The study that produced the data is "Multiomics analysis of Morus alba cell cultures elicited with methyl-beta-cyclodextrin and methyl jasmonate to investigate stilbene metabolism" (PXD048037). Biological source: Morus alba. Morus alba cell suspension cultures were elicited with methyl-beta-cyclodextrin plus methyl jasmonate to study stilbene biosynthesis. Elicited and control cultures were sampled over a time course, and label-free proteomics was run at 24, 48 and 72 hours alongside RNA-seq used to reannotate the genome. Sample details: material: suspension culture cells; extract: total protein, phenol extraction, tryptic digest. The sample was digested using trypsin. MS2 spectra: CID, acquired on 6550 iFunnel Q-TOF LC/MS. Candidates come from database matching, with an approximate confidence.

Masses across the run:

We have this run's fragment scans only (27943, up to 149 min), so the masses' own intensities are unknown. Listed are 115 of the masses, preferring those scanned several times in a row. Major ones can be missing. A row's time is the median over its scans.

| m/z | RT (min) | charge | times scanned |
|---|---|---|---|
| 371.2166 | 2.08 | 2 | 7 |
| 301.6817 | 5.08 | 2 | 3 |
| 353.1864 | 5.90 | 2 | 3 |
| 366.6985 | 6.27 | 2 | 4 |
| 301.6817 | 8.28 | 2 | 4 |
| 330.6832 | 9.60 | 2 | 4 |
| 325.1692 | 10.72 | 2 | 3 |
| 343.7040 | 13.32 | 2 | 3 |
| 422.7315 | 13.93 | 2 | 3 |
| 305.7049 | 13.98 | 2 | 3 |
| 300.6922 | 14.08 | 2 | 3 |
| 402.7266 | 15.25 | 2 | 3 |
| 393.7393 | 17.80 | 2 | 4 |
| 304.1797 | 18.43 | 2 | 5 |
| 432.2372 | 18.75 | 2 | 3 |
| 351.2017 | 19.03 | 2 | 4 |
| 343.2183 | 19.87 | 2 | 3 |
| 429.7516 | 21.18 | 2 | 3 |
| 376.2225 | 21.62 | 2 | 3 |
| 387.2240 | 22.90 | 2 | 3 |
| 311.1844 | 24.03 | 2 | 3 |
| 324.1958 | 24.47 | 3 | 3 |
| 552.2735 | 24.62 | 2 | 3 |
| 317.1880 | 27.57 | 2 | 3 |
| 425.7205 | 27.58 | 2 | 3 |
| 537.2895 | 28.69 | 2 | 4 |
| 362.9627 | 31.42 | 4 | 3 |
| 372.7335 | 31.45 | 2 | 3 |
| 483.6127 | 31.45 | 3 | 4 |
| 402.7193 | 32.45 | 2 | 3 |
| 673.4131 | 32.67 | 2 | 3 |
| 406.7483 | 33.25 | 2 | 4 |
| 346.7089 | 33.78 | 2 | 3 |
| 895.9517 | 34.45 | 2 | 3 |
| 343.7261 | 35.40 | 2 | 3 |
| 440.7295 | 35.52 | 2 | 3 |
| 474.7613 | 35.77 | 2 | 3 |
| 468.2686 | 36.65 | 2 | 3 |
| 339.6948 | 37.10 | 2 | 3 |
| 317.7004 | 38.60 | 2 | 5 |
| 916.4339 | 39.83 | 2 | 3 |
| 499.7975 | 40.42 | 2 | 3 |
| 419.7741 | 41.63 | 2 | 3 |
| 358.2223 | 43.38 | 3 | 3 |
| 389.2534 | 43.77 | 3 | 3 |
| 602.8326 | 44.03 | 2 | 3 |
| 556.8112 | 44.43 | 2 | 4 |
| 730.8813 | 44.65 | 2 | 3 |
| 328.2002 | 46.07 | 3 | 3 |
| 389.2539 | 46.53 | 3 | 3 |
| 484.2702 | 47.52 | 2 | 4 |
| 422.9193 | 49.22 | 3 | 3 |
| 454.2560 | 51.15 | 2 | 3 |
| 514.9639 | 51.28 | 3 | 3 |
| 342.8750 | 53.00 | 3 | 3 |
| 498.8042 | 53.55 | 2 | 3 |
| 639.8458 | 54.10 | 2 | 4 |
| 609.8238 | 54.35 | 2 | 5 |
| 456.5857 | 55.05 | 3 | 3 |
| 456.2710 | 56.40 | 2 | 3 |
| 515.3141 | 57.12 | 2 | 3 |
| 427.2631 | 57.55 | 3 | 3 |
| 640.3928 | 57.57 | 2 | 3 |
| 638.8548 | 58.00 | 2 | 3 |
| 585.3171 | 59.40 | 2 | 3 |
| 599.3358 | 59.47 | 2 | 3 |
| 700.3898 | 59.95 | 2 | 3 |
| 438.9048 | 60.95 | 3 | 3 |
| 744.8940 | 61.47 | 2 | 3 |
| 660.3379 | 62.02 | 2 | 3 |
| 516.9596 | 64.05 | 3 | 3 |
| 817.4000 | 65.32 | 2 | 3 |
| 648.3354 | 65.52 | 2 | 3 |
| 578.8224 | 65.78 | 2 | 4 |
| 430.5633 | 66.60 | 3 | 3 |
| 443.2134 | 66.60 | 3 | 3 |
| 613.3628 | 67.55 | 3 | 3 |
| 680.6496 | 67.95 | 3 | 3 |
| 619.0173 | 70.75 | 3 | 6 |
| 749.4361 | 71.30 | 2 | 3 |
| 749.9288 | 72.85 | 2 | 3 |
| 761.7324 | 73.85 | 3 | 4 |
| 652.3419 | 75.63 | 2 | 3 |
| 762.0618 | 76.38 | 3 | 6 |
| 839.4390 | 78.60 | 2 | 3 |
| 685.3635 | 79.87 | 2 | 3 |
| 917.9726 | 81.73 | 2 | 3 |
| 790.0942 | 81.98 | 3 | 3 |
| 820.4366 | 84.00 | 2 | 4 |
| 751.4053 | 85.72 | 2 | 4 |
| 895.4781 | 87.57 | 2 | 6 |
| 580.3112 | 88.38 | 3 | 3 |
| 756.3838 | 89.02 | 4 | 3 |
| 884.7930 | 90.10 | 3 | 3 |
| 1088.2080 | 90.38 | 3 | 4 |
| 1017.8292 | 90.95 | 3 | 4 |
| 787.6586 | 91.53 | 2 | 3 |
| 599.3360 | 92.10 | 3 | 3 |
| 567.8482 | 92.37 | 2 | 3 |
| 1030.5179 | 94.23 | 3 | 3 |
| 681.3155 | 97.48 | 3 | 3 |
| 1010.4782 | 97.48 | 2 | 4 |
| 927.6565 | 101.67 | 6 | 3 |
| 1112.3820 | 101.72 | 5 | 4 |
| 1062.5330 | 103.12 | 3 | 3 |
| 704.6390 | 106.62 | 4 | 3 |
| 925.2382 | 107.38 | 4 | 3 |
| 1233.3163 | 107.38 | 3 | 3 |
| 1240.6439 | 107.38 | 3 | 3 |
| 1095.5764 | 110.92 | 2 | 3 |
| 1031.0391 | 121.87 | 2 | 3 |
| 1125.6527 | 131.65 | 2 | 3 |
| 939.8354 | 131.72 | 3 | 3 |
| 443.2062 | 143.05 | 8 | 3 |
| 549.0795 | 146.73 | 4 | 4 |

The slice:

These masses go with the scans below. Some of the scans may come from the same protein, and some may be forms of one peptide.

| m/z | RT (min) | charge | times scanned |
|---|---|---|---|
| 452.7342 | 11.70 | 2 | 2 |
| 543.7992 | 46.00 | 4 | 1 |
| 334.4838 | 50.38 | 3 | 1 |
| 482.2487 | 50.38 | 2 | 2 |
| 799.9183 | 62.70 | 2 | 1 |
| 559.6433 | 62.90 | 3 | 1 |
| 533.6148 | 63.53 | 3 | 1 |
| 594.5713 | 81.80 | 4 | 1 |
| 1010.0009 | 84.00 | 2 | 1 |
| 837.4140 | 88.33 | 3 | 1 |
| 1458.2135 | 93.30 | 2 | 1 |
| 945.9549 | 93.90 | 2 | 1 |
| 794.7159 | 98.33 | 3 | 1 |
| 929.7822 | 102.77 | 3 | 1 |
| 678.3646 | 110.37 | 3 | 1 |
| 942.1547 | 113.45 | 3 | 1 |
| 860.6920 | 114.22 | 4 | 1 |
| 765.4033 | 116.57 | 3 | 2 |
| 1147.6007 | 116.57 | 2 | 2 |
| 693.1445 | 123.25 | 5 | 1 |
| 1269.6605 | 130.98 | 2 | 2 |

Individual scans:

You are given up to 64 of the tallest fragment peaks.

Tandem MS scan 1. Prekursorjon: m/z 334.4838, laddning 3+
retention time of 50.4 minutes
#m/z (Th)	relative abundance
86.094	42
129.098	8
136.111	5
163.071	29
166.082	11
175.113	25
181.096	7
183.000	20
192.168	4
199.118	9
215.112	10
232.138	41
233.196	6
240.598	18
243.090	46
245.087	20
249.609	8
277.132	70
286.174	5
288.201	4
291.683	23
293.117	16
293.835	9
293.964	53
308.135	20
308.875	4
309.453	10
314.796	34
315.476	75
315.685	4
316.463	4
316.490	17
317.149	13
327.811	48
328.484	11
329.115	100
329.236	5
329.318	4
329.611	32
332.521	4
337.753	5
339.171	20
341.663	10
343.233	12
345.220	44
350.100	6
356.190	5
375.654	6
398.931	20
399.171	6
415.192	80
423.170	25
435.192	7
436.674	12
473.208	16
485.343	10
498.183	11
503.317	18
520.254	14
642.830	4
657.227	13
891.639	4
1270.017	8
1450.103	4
Fragment ions: 232.138 is y2; 345.220 is y3; 341.663 is y6(2+); 415.192 is y7(2+); 277.132 is y7(3+); 315.476 is y8(3+); 657.227 is b6; 215.112 is y2-NH3; 240.598 is y4-H2O(2+); 328.484 is prec-H2O(3+); 86.094 is immonium L/I
Peptide candidates: {"GDFAIDIGR and a calcium ion in place of two protons (+37.947 Da), position not fixed by the fragments": "90%"}
From: Nucleoside diphosphate kinase (L484_001634, W9SL33, Morus notabilis)

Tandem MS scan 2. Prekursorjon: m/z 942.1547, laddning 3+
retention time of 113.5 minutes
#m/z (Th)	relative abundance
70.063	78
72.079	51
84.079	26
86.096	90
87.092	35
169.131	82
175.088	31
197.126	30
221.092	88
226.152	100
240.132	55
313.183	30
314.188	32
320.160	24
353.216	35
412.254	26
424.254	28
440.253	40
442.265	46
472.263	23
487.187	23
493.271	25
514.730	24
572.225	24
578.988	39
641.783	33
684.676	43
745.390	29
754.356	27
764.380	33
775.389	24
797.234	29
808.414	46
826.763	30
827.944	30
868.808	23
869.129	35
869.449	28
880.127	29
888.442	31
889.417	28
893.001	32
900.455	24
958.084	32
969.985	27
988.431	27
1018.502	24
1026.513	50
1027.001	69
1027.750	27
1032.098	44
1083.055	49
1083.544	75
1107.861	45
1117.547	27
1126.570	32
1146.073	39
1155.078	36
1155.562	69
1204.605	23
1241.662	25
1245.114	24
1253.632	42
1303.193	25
Fragment ions: 221.092 is y2; 320.160 is y3; 487.187 is b4; 888.442 is b16(2+); 969.985 is b17(2+); 1026.513 is b18(2+); 1083.055 is b19(2+); 1126.570 is b20(2+); 1155.078 is b21(2+); 1253.632 is y24-H2O(2+); 1117.547 is b20-H2O(2+); 1146.073 is b21-H2O(2+); 353.216 is int GPVV; 70.063 is immonium P; 72.079 is immonium V; 86.096 is immonium L/I
Peptide candidates: {"HYADLSAKPFFNGLVDYIISGPVVAM": "90%"}
From: Nucleoside diphosphate kinase (L484_001634, W9SL33, Morus notabilis)

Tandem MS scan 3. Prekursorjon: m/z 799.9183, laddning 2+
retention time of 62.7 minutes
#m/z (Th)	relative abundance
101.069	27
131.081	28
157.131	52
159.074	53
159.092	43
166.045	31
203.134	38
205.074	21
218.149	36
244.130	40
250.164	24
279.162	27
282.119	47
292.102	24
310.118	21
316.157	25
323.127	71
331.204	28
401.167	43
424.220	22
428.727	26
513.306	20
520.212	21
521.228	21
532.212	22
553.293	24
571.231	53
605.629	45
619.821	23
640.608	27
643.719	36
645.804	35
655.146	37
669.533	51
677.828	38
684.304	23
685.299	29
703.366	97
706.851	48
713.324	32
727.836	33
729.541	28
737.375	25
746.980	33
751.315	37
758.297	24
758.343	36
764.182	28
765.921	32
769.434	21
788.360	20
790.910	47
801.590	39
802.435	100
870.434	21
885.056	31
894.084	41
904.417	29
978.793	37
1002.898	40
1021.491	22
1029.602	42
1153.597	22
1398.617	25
Fragment ions: 703.366 is y7; 802.435 is y8; 310.118 is b3; 571.231 is b5; 684.304 is b6; 292.102 is b3-H2O; 282.119 is a3; 790.910 is prec-H2O(2+)
Peptide candidates: {"DGHFNILVATDVAAR": "90%"}
From: DEAD-box ATP-dependent RNA helicase 53 (L484_017721, W9T057, Morus notabilis)

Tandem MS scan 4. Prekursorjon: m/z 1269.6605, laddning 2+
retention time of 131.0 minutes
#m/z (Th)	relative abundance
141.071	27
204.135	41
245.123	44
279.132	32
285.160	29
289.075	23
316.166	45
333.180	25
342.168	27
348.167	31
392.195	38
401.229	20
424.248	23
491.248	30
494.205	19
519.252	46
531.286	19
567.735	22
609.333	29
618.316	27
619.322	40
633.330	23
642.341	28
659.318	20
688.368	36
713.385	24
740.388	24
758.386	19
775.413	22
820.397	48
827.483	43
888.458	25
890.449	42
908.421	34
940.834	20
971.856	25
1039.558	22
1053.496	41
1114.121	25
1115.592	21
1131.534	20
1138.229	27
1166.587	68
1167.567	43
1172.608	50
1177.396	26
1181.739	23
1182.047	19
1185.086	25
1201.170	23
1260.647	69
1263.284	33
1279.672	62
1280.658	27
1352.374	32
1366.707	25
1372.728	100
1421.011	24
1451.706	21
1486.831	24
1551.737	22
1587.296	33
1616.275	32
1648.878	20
Fragment ions: 204.135 is y2; 333.180 is y3; 519.252 is y4; 618.316 is y5; 820.397 is y7; 1115.592 is y10; 1172.608 is y11; 1372.728 is y13; 1648.878 is y15; 392.195 is b3; 775.413 is b7; 890.449 is b8; 1053.496 is b9; 1166.587 is b10; 1279.672 is b11; 1366.707 is b12; 659.318 is b6-NH3; 758.386 is b7-NH3; 1260.647 is prec-H2O(2+); 491.248 is int LVDY
Peptide candidates: {"PFFNGLVDYIISGPVVAMVWEGK": "99%"}
From: Nucleoside diphosphate kinase (L484_001634, W9SL33, Morus notabilis)

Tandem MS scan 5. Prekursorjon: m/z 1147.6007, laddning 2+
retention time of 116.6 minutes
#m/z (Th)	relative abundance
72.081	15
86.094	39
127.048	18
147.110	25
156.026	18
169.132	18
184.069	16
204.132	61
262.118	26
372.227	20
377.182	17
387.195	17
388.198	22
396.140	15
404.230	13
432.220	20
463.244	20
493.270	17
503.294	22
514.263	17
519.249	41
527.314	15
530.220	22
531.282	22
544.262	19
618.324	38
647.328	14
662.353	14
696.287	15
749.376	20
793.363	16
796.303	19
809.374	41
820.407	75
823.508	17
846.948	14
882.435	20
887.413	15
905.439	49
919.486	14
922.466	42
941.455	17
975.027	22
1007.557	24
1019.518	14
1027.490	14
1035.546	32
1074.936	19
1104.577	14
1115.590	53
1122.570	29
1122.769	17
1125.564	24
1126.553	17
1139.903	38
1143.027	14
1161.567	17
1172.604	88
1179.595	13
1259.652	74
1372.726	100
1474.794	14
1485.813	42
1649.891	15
Relative to scan 4, the neutral mass is about 244.12 Da lighter. The peaks in common include that scan's y2, y4, y5, y7, y10, y11 and y13. Moved by the same mass: scan 4's b7 to 531.282 (b5 here), b9 to 809.374 (b7 here), b10 to 922.466 (b8 here), b11 to 1035.546 (b9 here), b12 to 1122.570 (b10 here).
Fragment ions: 204.132 is y2; 519.249 is y4; 618.324 is y5; 749.376 is y6; 820.407 is y7; 919.486 is y8; 1115.590 is y10; 1172.604 is y11; 1259.652 is y12; 1372.726 is y13; 1485.813 is y14; 262.118 is b2; 432.220 is b4; 531.282 is b5; 809.374 is b7; 922.466 is b8; 1035.546 is b9; 1122.570 is b10; 1179.595 is b11; 1474.794 is b14; 514.263 is b5-NH3; 905.439 is b8-NH3; 1104.577 is b10-H2O; 404.230 is a4; 503.294 is a5; 1007.557 is a9; 72.081 is immonium V; 86.094 is immonium L/I
Peptide candidates: {"FNGLVDYIISGPVVAMVWEGK": "99%"}
From: Nucleoside diphosphate kinase (L484_001634, W9SL33, Morus notabilis)

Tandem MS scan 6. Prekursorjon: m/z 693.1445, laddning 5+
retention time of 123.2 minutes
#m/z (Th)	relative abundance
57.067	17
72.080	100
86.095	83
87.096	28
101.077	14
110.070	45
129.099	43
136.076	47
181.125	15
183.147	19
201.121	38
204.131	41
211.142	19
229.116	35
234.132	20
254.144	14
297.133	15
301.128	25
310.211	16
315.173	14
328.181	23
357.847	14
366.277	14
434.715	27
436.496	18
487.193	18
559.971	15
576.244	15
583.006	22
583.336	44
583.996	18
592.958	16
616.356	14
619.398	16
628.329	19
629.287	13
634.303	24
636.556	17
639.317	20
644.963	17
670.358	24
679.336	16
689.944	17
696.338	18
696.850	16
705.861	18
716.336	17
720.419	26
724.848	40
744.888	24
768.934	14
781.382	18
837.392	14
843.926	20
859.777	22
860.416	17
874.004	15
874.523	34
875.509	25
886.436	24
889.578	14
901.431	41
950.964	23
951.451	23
Fragment ions: 204.131 is y2; 843.926 is y15(2+); 901.431 is y16(2+); 950.964 is y17(2+); 301.128 is b2; 487.193 is b4; 886.436 is b8; 639.317 is b11(2+); 696.338 is b12(2+); 724.848 is b13(2+); 781.382 is b14(2+); 696.850 is y13-H2O(2+); 434.715 is b8-H2O(2+); 716.336 is b13-NH3(2+); 201.121 is int LS; 229.116 is int DL; 72.080 is immonium V; 86.095 is immonium L/I; 110.070 is immonium H; 136.076 is immonium Y
Peptide candidates: {"HYADLSAKPFFNGLVDYIISGPVVAMVWEGK, carrying a calcium ion in place of two protons (+37.947 Da) at an undetermined site": "40%"}
From: Nucleoside diphosphate kinase (L484_001634, W9SL33, Morus notabilis), if the peptide is right

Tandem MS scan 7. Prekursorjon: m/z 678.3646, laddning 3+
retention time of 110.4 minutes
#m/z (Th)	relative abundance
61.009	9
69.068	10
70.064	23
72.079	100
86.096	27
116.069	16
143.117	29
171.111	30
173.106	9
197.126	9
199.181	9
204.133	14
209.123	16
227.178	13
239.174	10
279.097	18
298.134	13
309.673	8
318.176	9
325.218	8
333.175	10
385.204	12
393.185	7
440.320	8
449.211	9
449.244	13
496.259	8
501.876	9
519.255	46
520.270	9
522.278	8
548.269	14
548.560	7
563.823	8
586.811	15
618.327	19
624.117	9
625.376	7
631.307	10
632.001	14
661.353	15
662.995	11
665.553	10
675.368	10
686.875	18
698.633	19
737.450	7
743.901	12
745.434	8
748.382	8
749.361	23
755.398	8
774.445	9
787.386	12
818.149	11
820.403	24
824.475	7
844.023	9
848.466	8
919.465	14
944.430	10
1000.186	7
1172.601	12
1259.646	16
Against scan 5, the neutral mass is about 261.11 Da lighter. Shared peaks include that scan's y2, y4, y5, y6, y7, y8, y11 and y12. Shifted by that mass: scan 5's b4 to 171.111 (b2 here), b7 to 548.269 (b5 here), b8 to 661.353 (b6 here), b9 to 774.445 (b7 here).
Fragment ions: 204.133 is y2; 333.175 is y3; 519.255 is y4; 618.327 is y5; 749.361 is y6; 820.403 is y7; 919.465 is y8; 1172.601 is y11; 586.811 is y11(2+); 1259.646 is y12; 686.875 is y13(2+); 171.111 is b2; 385.204 is b4; 548.269 is b5; 661.353 is b6; 774.445 is b7; 143.117 is a2; 197.126 is int PV; 279.097 is int DY; 70.064 is immonium P; 72.079 is immonium V; 86.096 is immonium L/I
Peptide candidates: {"GLVDYIISGPVVAMVWEGK": "99%"}
From: Nucleoside diphosphate kinase (L484_001634, W9SL33, Morus notabilis)

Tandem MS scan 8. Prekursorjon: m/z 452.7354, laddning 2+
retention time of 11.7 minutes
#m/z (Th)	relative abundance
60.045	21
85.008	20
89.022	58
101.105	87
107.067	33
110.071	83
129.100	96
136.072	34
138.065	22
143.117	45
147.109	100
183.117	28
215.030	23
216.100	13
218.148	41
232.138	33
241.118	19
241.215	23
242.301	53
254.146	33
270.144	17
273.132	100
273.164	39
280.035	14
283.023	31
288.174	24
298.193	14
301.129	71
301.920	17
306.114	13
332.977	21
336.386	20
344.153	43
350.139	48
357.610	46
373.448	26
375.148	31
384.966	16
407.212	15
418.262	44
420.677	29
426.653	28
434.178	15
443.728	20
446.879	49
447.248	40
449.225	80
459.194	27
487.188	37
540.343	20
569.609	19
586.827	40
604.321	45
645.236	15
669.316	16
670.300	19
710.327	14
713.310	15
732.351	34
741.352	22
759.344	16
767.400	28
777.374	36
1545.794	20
Fragment ions: 147.109 is y1; 218.148 is y2; 418.262 is y4; 604.321 is y6; 767.400 is y7; 301.129 is b2; 487.188 is b4; 344.153 is b6(2+); 129.100 is y1-H2O; 273.132 is a2; 459.194 is a4; 443.728 is prec-H2O(2+); 60.045 is immonium S; 101.105 is immonium K; 110.071 is immonium H; 136.072 is immonium Y
Peptide candidates: {"HYADLSAK": "90%"}
From: Nucleoside diphosphate kinase (L484_001634, W9SL33, Morus notabilis)

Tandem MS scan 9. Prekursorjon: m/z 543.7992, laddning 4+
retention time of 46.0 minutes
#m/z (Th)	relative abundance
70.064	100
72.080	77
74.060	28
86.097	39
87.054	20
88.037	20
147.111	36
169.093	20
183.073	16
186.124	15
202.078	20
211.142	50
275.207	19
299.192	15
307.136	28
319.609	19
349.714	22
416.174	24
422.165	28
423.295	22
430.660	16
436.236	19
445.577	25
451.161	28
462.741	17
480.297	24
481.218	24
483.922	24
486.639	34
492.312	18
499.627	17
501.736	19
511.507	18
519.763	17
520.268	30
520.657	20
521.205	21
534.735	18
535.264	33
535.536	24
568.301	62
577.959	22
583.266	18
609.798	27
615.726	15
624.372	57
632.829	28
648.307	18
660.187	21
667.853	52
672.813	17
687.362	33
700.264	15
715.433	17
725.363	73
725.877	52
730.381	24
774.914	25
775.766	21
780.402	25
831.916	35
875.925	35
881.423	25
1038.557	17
Fragment ions: none
Peptide candidates: unknown

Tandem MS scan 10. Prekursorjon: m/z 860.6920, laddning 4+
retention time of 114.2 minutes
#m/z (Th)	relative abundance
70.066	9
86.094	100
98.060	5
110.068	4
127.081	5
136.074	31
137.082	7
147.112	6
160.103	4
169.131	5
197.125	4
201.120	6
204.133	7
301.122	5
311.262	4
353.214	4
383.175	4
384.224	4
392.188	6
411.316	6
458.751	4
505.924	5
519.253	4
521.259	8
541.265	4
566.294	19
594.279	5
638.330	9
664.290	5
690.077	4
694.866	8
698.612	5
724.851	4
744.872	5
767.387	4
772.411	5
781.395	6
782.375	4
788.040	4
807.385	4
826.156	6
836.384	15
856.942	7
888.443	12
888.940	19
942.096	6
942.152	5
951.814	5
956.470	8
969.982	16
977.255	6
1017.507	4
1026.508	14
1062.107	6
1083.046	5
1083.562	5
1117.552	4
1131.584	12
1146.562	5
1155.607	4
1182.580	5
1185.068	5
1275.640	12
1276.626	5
Relative to scan 2, the neutral mass is about 615.30 Da heavier. Shared peaks include that scan's b16(2+), b17(2+), b18(2+) and b19(2+). Shifted by that mass: that scan's y2 to 836.384 (y7 here).
Fragment ions: 147.112 is y1; 204.133 is y2; 519.253 is y4; 836.384 is y7; 1131.584 is y10; 566.294 is y10(2+); 1275.640 is y12; 638.330 is y12(2+); 694.866 is y13(2+); 1155.607 is y21(2+); 724.851 is b13(2+); 781.395 is b14(2+); 521.259 is b14(3+); 888.443 is b16(2+); 969.982 is b17(2+); 1026.508 is b18(2+); 1083.046 is b19(2+); 1017.507 is y9-NH3; 1117.552 is b20-H2O(2+); 1146.562 is b21-NH3(2+); 384.224 is int SAKP; 70.066 is immonium P; 86.094 is immonium L/I; 136.074 is immonium Y; 888.940 is b16(2+) 13C
Peptide candidates: {"HYADLSAKPFFNGLVDYIISGPVVAM(ox)VWEGK": "90%"}
From: Nucleoside diphosphate kinase (L484_001634, W9SL33, Morus notabilis)

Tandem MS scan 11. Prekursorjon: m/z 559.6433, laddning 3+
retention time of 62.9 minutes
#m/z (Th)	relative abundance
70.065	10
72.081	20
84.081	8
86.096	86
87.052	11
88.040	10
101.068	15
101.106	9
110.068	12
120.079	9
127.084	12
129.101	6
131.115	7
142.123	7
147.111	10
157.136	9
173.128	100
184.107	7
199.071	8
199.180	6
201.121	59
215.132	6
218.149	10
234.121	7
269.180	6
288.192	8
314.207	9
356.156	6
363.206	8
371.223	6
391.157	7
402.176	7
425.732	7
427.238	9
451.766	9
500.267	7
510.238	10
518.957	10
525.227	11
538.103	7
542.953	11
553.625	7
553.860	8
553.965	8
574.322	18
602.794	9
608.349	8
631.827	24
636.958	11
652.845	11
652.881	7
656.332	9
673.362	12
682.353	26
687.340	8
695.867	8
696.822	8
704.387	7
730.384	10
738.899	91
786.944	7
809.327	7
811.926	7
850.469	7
Fragment ions: 147.111 is y1; 218.149 is y2; 850.469 is y7; 425.732 is y7(2+); 574.322 is y10(2+); 631.827 is y11(2+); 682.353 is y12(2+); 738.899 is y13(2+); 201.121 is b2; 314.207 is b3; 730.384 is b13(2+); 129.101 is y1-H2O; 673.362 is y12-H2O(2+); 786.944 is y14-NH3(2+); 173.128 is a2; 553.625 is prec-H2O(3+); 553.965 is prec-NH3(3+); 70.065 is immonium P; 84.081 is immonium K-NH3; 86.096 is immonium L/I; 88.040 is immonium D; 101.106 is immonium K; 120.079 is immonium F
Peptide candidates: {"SILTDPSLDKEFIAK": "99%"}
From: Aminopeptidase N (L484_024255, W9QHB9, Morus notabilis)

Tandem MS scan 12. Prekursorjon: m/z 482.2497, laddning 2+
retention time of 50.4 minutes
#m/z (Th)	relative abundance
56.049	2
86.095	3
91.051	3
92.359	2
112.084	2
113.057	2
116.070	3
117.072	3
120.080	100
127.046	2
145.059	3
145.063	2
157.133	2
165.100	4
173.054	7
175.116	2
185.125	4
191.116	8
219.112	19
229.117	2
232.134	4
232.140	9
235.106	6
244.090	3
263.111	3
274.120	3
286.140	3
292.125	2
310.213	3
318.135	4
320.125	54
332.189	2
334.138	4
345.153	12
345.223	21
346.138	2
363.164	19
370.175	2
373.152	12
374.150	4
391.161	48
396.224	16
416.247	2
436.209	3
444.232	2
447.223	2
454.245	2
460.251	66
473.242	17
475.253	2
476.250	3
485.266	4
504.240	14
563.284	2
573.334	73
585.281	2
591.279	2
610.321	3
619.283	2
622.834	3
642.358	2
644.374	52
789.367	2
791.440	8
Compared with scan 1, this peptide measures about 37.94 Da lighter. The peaks in common include scan 1's y2 and y3. Moved by the same mass, divided by the ion's charge: that scan's b6 to 619.283, y7(2+) to 396.224.
Fragment ions: 175.116 is y1; 232.140 is y2; 345.223 is y3; 460.251 is y4; 573.334 is y5; 644.374 is y6; 791.440 is y7; 396.224 is y7(2+); 173.054 is b2; 320.125 is b3; 391.161 is b4; 504.240 is b5; 619.283 is b6; 789.367 is b8; 373.152 is b4-H2O; 145.059 is a2; 292.125 is a3; 363.164 is a4; 476.250 is a5; 591.279 is a6; 473.242 is prec-H2O(2+); 191.116 is int FA-CO; 219.112 is int FA; 229.117 is int ID; 286.140 is int DIG; 334.138 is int DFA; 447.223 is int DFAI; 86.095 is immonium L/I; 120.080 is immonium F
Peptide candidates: {"GDFAIDIGR": "99%"}
From: Nucleoside diphosphate kinase (L484_001634, W9SL33, Morus notabilis)

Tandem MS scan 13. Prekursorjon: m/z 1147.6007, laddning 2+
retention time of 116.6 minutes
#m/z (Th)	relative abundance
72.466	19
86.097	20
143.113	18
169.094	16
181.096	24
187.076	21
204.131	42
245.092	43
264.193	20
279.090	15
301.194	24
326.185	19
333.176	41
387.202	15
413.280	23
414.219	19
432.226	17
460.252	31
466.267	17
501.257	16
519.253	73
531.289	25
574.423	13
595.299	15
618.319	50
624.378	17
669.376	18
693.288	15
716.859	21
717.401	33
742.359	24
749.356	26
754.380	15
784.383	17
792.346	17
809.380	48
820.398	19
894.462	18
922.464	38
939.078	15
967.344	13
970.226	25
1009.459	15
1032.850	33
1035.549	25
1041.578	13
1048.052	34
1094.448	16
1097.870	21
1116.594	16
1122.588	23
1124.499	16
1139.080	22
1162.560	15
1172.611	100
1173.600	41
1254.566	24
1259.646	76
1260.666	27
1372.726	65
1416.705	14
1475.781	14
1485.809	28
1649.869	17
Same precursor as scan 5 and at about the same time. Recurring here: that scan's y2, y4, y5, y7, y11, y12, y13 and y14.
Fragment ions: 204.131 is y2; 333.176 is y3; 519.253 is y4; 618.319 is y5; 749.356 is y6; 820.398 is y7; 1172.611 is y11; 1259.646 is y12; 1372.726 is y13; 1485.809 is y14; 432.226 is b4; 531.289 is b5; 809.380 is b7; 922.464 is b8; 1035.549 is b9; 1122.588 is b10; 245.092 is b2-NH3; 414.219 is b4-H2O; 792.346 is b7-NH3; 1162.560 is b11-NH3; 1139.080 is prec-NH3(2+); 86.097 is immonium L/I
Peptide candidates: {"FNGLVDYIISGPVVAMVWEGK": "99%"}
From: Nucleoside diphosphate kinase (L484_001634, W9SL33, Morus notabilis)

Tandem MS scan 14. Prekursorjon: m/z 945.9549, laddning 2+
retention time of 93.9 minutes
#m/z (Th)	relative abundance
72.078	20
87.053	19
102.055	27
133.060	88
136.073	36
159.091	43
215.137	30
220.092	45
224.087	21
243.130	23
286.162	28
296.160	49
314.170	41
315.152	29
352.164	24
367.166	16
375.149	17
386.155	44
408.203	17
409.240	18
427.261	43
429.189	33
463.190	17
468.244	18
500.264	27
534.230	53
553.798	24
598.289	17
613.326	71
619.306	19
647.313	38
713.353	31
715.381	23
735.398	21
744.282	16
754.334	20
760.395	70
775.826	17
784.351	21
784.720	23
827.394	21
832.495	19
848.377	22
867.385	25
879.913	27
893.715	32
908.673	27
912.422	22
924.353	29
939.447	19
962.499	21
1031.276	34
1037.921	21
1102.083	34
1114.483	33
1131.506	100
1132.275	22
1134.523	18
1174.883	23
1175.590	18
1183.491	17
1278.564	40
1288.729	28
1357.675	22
Fragment ions: 133.060 is y1; 220.092 is y2; 534.230 is y4; 848.377 is y7; 1131.506 is y10; 1278.564 is y11; 243.130 is b2; 314.170 is b3; 427.261 is b4; 613.326 is b5; 760.395 is b6; 1357.675 is b12; 1114.483 is y10-NH3; 296.160 is b3-H2O; 409.240 is b4-H2O; 102.055 is a1; 215.137 is a2; 429.189 is int NWQ; 72.078 is immonium V; 159.091 is immonium W
Peptide candidates: {"EIALWFPEGTVNWQSN": "99%"}
From: Nucleoside diphosphate kinase (L484_001634, W9SL33, Morus notabilis)

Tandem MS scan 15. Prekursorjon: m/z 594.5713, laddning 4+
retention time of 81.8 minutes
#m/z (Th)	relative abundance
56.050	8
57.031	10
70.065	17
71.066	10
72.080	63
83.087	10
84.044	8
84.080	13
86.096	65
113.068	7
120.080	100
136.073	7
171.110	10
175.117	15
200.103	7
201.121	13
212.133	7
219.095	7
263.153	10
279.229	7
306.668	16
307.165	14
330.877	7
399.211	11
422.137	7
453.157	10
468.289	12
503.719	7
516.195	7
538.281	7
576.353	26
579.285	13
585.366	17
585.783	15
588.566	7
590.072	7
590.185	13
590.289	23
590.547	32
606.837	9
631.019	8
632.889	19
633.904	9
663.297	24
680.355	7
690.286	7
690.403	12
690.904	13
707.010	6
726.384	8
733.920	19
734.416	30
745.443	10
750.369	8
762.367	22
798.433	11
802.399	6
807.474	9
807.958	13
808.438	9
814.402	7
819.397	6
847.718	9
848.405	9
Fragment ions: 175.117 is y1; 585.366 is y5; 576.353 is y10(2+); 632.889 is y11(2+); 690.403 is y12(2+); 733.920 is y13(2+); 663.297 is b5; 762.367 is b6; 590.072 is prec-H2O(4+); 201.121 is int SL; 70.065 is immonium P; 72.080 is immonium V; 84.044 is immonium E-H2O; 84.080 is immonium K-NH3; 86.096 is immonium L/I; 120.080 is immonium F; 690.904 is y12(2+) 13C; 734.416 is y13(2+) 13C
Peptide candidates: {"KEEEFVFSDIAERPIPSLLR": "90%"}
From: Aminopeptidase N (L484_024255, W9QHB9, Morus notabilis)

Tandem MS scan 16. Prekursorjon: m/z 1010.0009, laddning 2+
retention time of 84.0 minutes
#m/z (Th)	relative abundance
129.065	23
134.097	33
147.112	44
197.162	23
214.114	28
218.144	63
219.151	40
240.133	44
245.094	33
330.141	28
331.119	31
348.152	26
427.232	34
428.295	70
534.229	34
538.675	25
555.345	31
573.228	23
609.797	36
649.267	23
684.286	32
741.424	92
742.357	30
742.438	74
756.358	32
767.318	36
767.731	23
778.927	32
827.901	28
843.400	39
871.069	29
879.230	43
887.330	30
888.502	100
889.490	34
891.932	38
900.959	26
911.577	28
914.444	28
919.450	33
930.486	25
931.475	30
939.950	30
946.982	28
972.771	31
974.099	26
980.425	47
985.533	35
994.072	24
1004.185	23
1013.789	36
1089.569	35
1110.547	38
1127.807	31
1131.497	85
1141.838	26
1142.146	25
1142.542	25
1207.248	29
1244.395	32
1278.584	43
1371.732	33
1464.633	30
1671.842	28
Relative to scan 14, the neutral mass is about 128.09 Da heavier. The peaks in common include that scan's y4, y10 and y11. Shifted by that mass: that scan's b4 to 555.345 (b5 here), b5 to 741.424 (b6 here), b6 to 888.502 (b7 here).
Fragment ions: 348.152 is y3; 534.229 is y4; 1131.497 is y10; 1278.584 is y11; 1464.633 is y12; 555.345 is b5; 741.424 is b6; 888.502 is b7; 985.533 is b8; 1371.732 is b12; 1671.842 is b14; 330.141 is y3-H2O; 331.119 is y3-NH3; 240.133 is b2-H2O; 827.901 is b14-NH3(2+); 891.932 is b15-NH3(2+)
Peptide candidates: {"KEIALWFPEGTVNWQSN": "85%"}
From: Nucleoside diphosphate kinase (L484_001634, W9SL33, Morus notabilis)

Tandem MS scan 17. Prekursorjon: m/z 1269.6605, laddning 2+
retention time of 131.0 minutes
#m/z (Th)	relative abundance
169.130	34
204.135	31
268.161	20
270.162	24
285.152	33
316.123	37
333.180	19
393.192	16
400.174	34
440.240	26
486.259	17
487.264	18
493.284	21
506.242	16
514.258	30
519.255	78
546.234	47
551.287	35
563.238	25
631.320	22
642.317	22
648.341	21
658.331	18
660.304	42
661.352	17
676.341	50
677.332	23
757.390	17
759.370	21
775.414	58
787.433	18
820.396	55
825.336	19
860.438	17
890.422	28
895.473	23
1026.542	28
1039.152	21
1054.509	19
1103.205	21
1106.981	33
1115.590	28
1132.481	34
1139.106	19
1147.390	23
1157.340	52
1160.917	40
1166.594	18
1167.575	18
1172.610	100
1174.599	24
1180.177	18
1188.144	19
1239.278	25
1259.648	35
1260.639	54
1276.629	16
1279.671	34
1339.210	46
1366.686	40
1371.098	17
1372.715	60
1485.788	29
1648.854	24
Same precursor as scan 4 and at about the same time. Shared peaks include scan 4's y2, y3, y4, y7, y10, y11, y13 and y15.
Fragment ions: 204.135 is y2; 333.180 is y3; 519.255 is y4; 820.396 is y7; 1115.590 is y10; 1172.610 is y11; 1259.648 is y12; 1372.715 is y13; 1485.788 is y14; 1648.854 is y15; 506.242 is b4; 676.341 is b6; 775.414 is b7; 1166.594 is b10; 1279.671 is b11; 1366.686 is b12; 1139.106 is y21-NH3(2+); 546.234 is b5-NH3; 658.331 is b6-H2O; 757.390 is b7-H2O; 1260.639 is prec-H2O(2+)
Peptide candidates: {"PFFNGLVDYIISGPVVAMVWEGK": "99%"}
From: Nucleoside diphosphate kinase (L484_001634, W9SL33, Morus notabilis)

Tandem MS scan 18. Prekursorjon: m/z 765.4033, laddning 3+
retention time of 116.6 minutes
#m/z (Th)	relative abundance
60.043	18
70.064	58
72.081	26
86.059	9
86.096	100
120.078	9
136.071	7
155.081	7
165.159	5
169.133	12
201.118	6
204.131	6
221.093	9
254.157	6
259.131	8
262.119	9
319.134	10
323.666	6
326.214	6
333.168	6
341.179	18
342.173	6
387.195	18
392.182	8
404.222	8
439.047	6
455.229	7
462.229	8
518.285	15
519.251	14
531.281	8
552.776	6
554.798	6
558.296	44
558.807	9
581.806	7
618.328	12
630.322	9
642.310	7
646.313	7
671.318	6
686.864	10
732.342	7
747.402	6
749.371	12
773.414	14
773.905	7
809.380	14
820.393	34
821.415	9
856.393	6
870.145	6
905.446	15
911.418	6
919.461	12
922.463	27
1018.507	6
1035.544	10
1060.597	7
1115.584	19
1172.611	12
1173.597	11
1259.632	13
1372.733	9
The same neutral mass as scan 5, at another charge and at about the same time. Recurring here: scan 5's y4, y5, y6, y7, y10, y11, y12 and y13.
Fragment ions: 204.131 is y2; 519.251 is y4; 618.328 is y5; 749.371 is y6; 820.393 is y7; 919.461 is y8; 1115.584 is y10; 558.296 is y10(2+); 1172.611 is y11; 1259.632 is y12; 630.322 is y12(2+); 1372.733 is y13; 686.864 is y13(2+); 262.119 is b2; 319.134 is b3; 531.281 is b5; 646.313 is b6; 809.380 is b7; 922.463 is b8; 1035.544 is b9; 732.342 is y6-NH3; 905.446 is b8-NH3; 1018.507 is b9-NH3; 155.081 is int GP; 341.179 is int SGPV; 392.182 is int DYI; 60.043 is immonium S; 70.064 is immonium P; 72.081 is immonium V; 86.096 is immonium L/I; 120.078 is immonium F
Peptide candidates: {"FNGLVDYIISGPVVAMVWEGK": "99%"}
From: Nucleoside diphosphate kinase (L484_001634, W9SL33, Morus notabilis)

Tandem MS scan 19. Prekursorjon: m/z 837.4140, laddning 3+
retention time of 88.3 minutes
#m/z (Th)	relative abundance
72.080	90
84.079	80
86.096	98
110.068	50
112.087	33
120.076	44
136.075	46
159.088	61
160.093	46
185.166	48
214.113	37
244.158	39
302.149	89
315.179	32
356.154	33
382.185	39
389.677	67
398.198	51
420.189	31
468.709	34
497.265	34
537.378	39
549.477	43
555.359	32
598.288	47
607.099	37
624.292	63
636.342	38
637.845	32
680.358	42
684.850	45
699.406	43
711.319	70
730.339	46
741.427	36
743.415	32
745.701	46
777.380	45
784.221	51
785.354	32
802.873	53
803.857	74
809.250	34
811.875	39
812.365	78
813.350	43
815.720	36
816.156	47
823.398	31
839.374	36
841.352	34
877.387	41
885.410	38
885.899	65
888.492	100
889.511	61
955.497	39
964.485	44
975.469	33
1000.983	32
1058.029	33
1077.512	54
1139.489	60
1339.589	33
Compared with scan 16, this peptide measures about 491.23 Da heavier. The peaks in common include scan 16's b6 and b7. Moved by the same mass: that scan's y3 to 839.374 (y7 here).
Fragment ions: 302.149 is y2; 624.292 is y5; 711.319 is y6; 839.374 is y7; 420.189 is y7(2+); 1139.489 is y9; 811.875 is y14(2+); 885.410 is y15(2+); 555.359 is b5; 741.427 is b6; 888.492 is b7; 1000.983 is b17(2+); 802.873 is y14-H2O(2+); 72.080 is immonium V; 86.096 is immonium L/I
Peptide candidates: {"KEIALWFPEGTVNWQSNAHPW": "90%"}
From: Nucleoside diphosphate kinase (L484_001634, W9SL33, Morus notabilis)

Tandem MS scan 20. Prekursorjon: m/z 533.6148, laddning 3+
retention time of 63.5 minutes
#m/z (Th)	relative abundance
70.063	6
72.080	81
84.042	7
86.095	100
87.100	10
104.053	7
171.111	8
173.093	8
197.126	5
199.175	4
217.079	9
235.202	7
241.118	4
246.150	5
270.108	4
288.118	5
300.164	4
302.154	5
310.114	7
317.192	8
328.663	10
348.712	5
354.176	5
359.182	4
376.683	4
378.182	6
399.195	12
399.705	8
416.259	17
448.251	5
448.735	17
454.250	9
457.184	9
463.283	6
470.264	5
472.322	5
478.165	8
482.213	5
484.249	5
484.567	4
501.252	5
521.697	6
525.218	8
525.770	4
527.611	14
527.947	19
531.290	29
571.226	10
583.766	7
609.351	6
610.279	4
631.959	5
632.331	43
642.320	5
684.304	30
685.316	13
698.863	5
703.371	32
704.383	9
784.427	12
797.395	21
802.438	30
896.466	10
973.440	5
Same neutral mass as scan 3, in a different charge state. Recurring here: scan 3's b3, b5, b6, y7 and y8.
Fragment ions: 317.192 is y3; 416.259 is y4; 531.290 is y5; 632.331 is y6; 703.371 is y7; 802.438 is y8; 310.114 is b3; 457.184 is b4; 571.226 is b5; 684.304 is b6; 797.395 is b7; 399.195 is b7(2+); 896.466 is b8; 448.735 is b8(2+); 484.249 is b9(2+); 300.164 is y3-NH3; 784.427 is y8-H2O; 525.770 is b10-H2O(2+); 583.766 is b11-NH3(2+); 527.611 is prec-H2O(3+); 527.947 is prec-NH3(3+); 171.111 is int VA; 173.093 is int AT; 217.079 is int TD; 270.108 is int ATD-H2O; 288.118 is int ATD; 72.080 is immonium V; 86.095 is immonium L/I; 87.100 is immonium L/I 13C
Peptide candidates: {"DGHFNILVATDVAAR": "99%"}
From: DEAD-box ATP-dependent RNA helicase 53 (L484_017721, W9T057, Morus notabilis)

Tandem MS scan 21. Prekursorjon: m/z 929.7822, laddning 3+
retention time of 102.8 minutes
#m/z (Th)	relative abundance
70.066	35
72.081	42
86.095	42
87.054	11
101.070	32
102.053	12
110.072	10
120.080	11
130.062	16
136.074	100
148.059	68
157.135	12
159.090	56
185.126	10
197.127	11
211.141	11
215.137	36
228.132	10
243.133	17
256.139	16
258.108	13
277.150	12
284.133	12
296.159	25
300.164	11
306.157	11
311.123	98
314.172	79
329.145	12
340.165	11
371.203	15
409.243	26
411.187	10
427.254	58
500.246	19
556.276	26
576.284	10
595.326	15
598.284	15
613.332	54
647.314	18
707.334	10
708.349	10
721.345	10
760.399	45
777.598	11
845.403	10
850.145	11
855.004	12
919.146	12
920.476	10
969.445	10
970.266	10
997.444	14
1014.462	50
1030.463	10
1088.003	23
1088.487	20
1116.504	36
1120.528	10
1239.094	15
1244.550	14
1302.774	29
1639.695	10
Relative to scan 14, this peptide measures about 896.43 Da heavier. The peaks in common include that scan's b2, b3, b4, b5 and b6. Shifted by that mass: that scan's y2 to 1116.504 (y9 here).
Fragment ions: 148.059 is y1; 311.123 is y2; 707.334 is y5; 1116.504 is y9; 1244.550 is y10; 1014.462 is y17(2+); 1088.003 is y18(2+); 243.133 is b2; 314.172 is b3; 427.254 is b4; 613.332 is b5; 760.399 is b6; 1239.094 is b21(2+); 296.159 is b3-H2O; 409.243 is b4-H2O; 595.326 is b5-H2O; 102.053 is a1; 215.137 is a2; 157.135 is int IA-CO; 185.126 is int IA; 306.157 is int AHP; 598.284 is int PEGTVN; 70.066 is immonium P; 72.081 is immonium V; 86.095 is immonium L/I; 87.054 is immonium N; 101.070 is immonium Q; 110.072 is immonium H; 120.080 is immonium F; 136.074 is immonium Y; 159.090 is immonium W
Peptide candidates: {"EIALWFPEGTVNWQSNAHPWIYE": "90%"}
From: Nucleoside diphosphate kinase (L484_001634, W9SL33, Morus notabilis)

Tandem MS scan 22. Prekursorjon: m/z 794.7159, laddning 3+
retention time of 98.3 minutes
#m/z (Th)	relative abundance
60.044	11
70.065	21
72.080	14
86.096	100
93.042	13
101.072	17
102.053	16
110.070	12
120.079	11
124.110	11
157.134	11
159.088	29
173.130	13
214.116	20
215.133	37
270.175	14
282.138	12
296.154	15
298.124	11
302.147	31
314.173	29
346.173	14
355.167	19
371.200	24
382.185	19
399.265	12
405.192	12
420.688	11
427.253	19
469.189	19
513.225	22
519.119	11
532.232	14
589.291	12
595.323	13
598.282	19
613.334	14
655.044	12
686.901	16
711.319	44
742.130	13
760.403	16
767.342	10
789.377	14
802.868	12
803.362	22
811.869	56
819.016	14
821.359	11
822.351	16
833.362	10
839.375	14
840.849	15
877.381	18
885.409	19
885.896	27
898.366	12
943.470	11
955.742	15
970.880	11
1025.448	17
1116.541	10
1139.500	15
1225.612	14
Compared with scan 19, the neutral mass is about 128.09 Da lighter. Recurring here: scan 19's y2, y6, y7, y9, y14(2+) and y15(2+). Moved by the same mass: that scan's b5 to 427.253 (b4 here), b6 to 613.334 (b5 here), b7 to 760.403 (b6 here).
Fragment ions: 302.147 is y2; 711.319 is y6; 839.375 is y7; 1025.448 is y8; 513.225 is y8(2+); 1139.500 is y9; 811.869 is y14(2+); 885.409 is y15(2+); 314.173 is b3; 427.253 is b4; 613.334 is b5; 760.403 is b6; 821.359 is y7-H2O; 822.351 is y7-NH3; 802.868 is y14-H2O(2+); 803.362 is y14-NH3(2+); 595.323 is b5-H2O; 1225.612 is b11-H2O; 214.116 is int VN; 598.282 is int PEGTVN; 60.044 is immonium S; 70.065 is immonium P; 72.080 is immonium V; 86.096 is immonium L/I; 101.072 is immonium Q; 110.070 is immonium H; 120.079 is immonium F
Peptide candidates: {"EIALWFPEGTVNWQSNAHPW": "90%"}
From: Nucleoside diphosphate kinase (L484_001634, W9SL33, Morus notabilis)

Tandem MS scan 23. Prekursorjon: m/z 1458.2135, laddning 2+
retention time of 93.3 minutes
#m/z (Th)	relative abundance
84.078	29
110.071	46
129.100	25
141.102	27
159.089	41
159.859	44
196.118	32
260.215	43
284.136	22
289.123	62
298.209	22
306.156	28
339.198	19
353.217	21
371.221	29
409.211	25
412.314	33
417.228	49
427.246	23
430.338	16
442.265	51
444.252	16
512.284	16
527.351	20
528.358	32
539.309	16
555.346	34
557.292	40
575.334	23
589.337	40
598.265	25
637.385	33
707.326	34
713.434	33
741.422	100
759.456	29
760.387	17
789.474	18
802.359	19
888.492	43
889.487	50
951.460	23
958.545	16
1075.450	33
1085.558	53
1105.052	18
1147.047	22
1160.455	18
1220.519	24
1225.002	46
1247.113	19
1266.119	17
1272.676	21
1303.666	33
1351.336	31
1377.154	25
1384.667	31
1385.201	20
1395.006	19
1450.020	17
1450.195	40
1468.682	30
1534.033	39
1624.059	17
Against scan 21, the neutral mass is about 128.09 Da heavier. Shared peaks include scan 21's y5. Moved by the same mass: that scan's b2 to 371.221 (b3 here), b3 to 442.265 (b4 here), b4 to 555.346 (b5 here), b5 to 741.422 (b6 here), b6 to 888.492 (b7 here).
Fragment ions: 707.326 is y5; 371.221 is b3; 442.265 is b4; 555.346 is b5; 741.422 is b6; 888.492 is b7; 1272.676 is b11; 1105.052 is b19(2+); 1384.667 is b23(2+); 353.217 is b3-H2O; 527.351 is a5; 713.434 is a6; 298.209 is int IAL; 306.156 is int AHP; 110.071 is immonium H; 159.089 is immonium W
Peptide candidates: {"KEIALWFPEGTVNWQSNAHPWIYE": "90%"}
From: Nucleoside diphosphate kinase (L484_001634, W9SL33, Morus notabilis)

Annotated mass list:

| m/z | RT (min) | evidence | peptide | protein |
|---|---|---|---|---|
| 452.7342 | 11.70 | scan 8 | HYADLSAK | Nucleoside diphosphate kinase (W9SL33) |
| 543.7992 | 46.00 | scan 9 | not assigned | - |
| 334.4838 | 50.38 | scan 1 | GDFAIDIGR and a calcium ion in place of two protons (+37.947 Da), position not fixed by the fragments | Nucleoside diphosphate kinase (W9SL33) |
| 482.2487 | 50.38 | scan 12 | GDFAIDIGR | Nucleoside diphosphate kinase (W9SL33) |
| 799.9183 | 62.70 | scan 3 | DGHFNILVATDVAAR | DEAD-box ATP-dependent RNA helicase 53 (W9T057) |
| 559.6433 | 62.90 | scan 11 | SILTDPSLDKEFIAK | Aminopeptidase N (W9QHB9) |
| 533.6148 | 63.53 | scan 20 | DGHFNILVATDVAAR | DEAD-box ATP-dependent RNA helicase 53 (W9T057) |
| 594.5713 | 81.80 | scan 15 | KEEEFVFSDIAERPIPSLLR | Aminopeptidase N (W9QHB9) |
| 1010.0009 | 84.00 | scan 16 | KEIALWFPEGTVNWQSN | Nucleoside diphosphate kinase (W9SL33) |
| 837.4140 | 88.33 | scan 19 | KEIALWFPEGTVNWQSNAHPW | Nucleoside diphosphate kinase (W9SL33) |
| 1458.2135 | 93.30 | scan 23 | KEIALWFPEGTVNWQSNAHPWIYE | Nucleoside diphosphate kinase (W9SL33) |
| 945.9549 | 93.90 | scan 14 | EIALWFPEGTVNWQSN | Nucleoside diphosphate kinase (W9SL33) |
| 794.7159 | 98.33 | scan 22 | EIALWFPEGTVNWQSNAHPW | Nucleoside diphosphate kinase (W9SL33) |
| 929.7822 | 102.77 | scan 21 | EIALWFPEGTVNWQSNAHPWIYE | Nucleoside diphosphate kinase (W9SL33) |
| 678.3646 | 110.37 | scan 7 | GLVDYIISGPVVAMVWEGK | Nucleoside diphosphate kinase (W9SL33) |
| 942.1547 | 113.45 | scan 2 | HYADLSAKPFFNGLVDYIISGPVVAM | Nucleoside diphosphate kinase (W9SL33) |
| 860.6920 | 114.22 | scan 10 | HYADLSAKPFFNGLVDYIISGPVVAM(ox)VWEGK | Nucleoside diphosphate kinase (W9SL33) |
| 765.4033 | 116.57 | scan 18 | FNGLVDYIISGPVVAMVWEGK | Nucleoside diphosphate kinase (W9SL33) |
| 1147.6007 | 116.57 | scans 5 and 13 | FNGLVDYIISGPVVAMVWEGK | Nucleoside diphosphate kinase (W9SL33) |
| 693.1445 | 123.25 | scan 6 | HYADLSAKPFFNGLVDYIISGPVVAMVWEGK with a calcium ion in place of two protons (+37.947 Da) (unlocalised) (only a guess) | Nucleoside diphosphate kinase (W9SL33), if the peptide is right |
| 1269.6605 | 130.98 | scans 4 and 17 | PFFNGLVDYIISGPVVAMVWEGK | Nucleoside diphosphate kinase (W9SL33) |

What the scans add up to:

- Scans 1, 2, 4, 5, 7, 8, 10, 12, 13, 14, 16, 17, 18, 19, 21, 22 and 23: 13 peptides of Nucleoside diphosphate kinase (L484_001634, W9SL33, Morus notabilis). These scans cover residues 48-78, 103-111 and 125-148 of its 148 residues. Scan 6 may belong here too.
- Scans 11 and 15: 2 peptides of Aminopeptidase N (L484_024255, W9QHB9, Morus notabilis). These scans cover residues 592-611 and 678-692 of its 948 residues.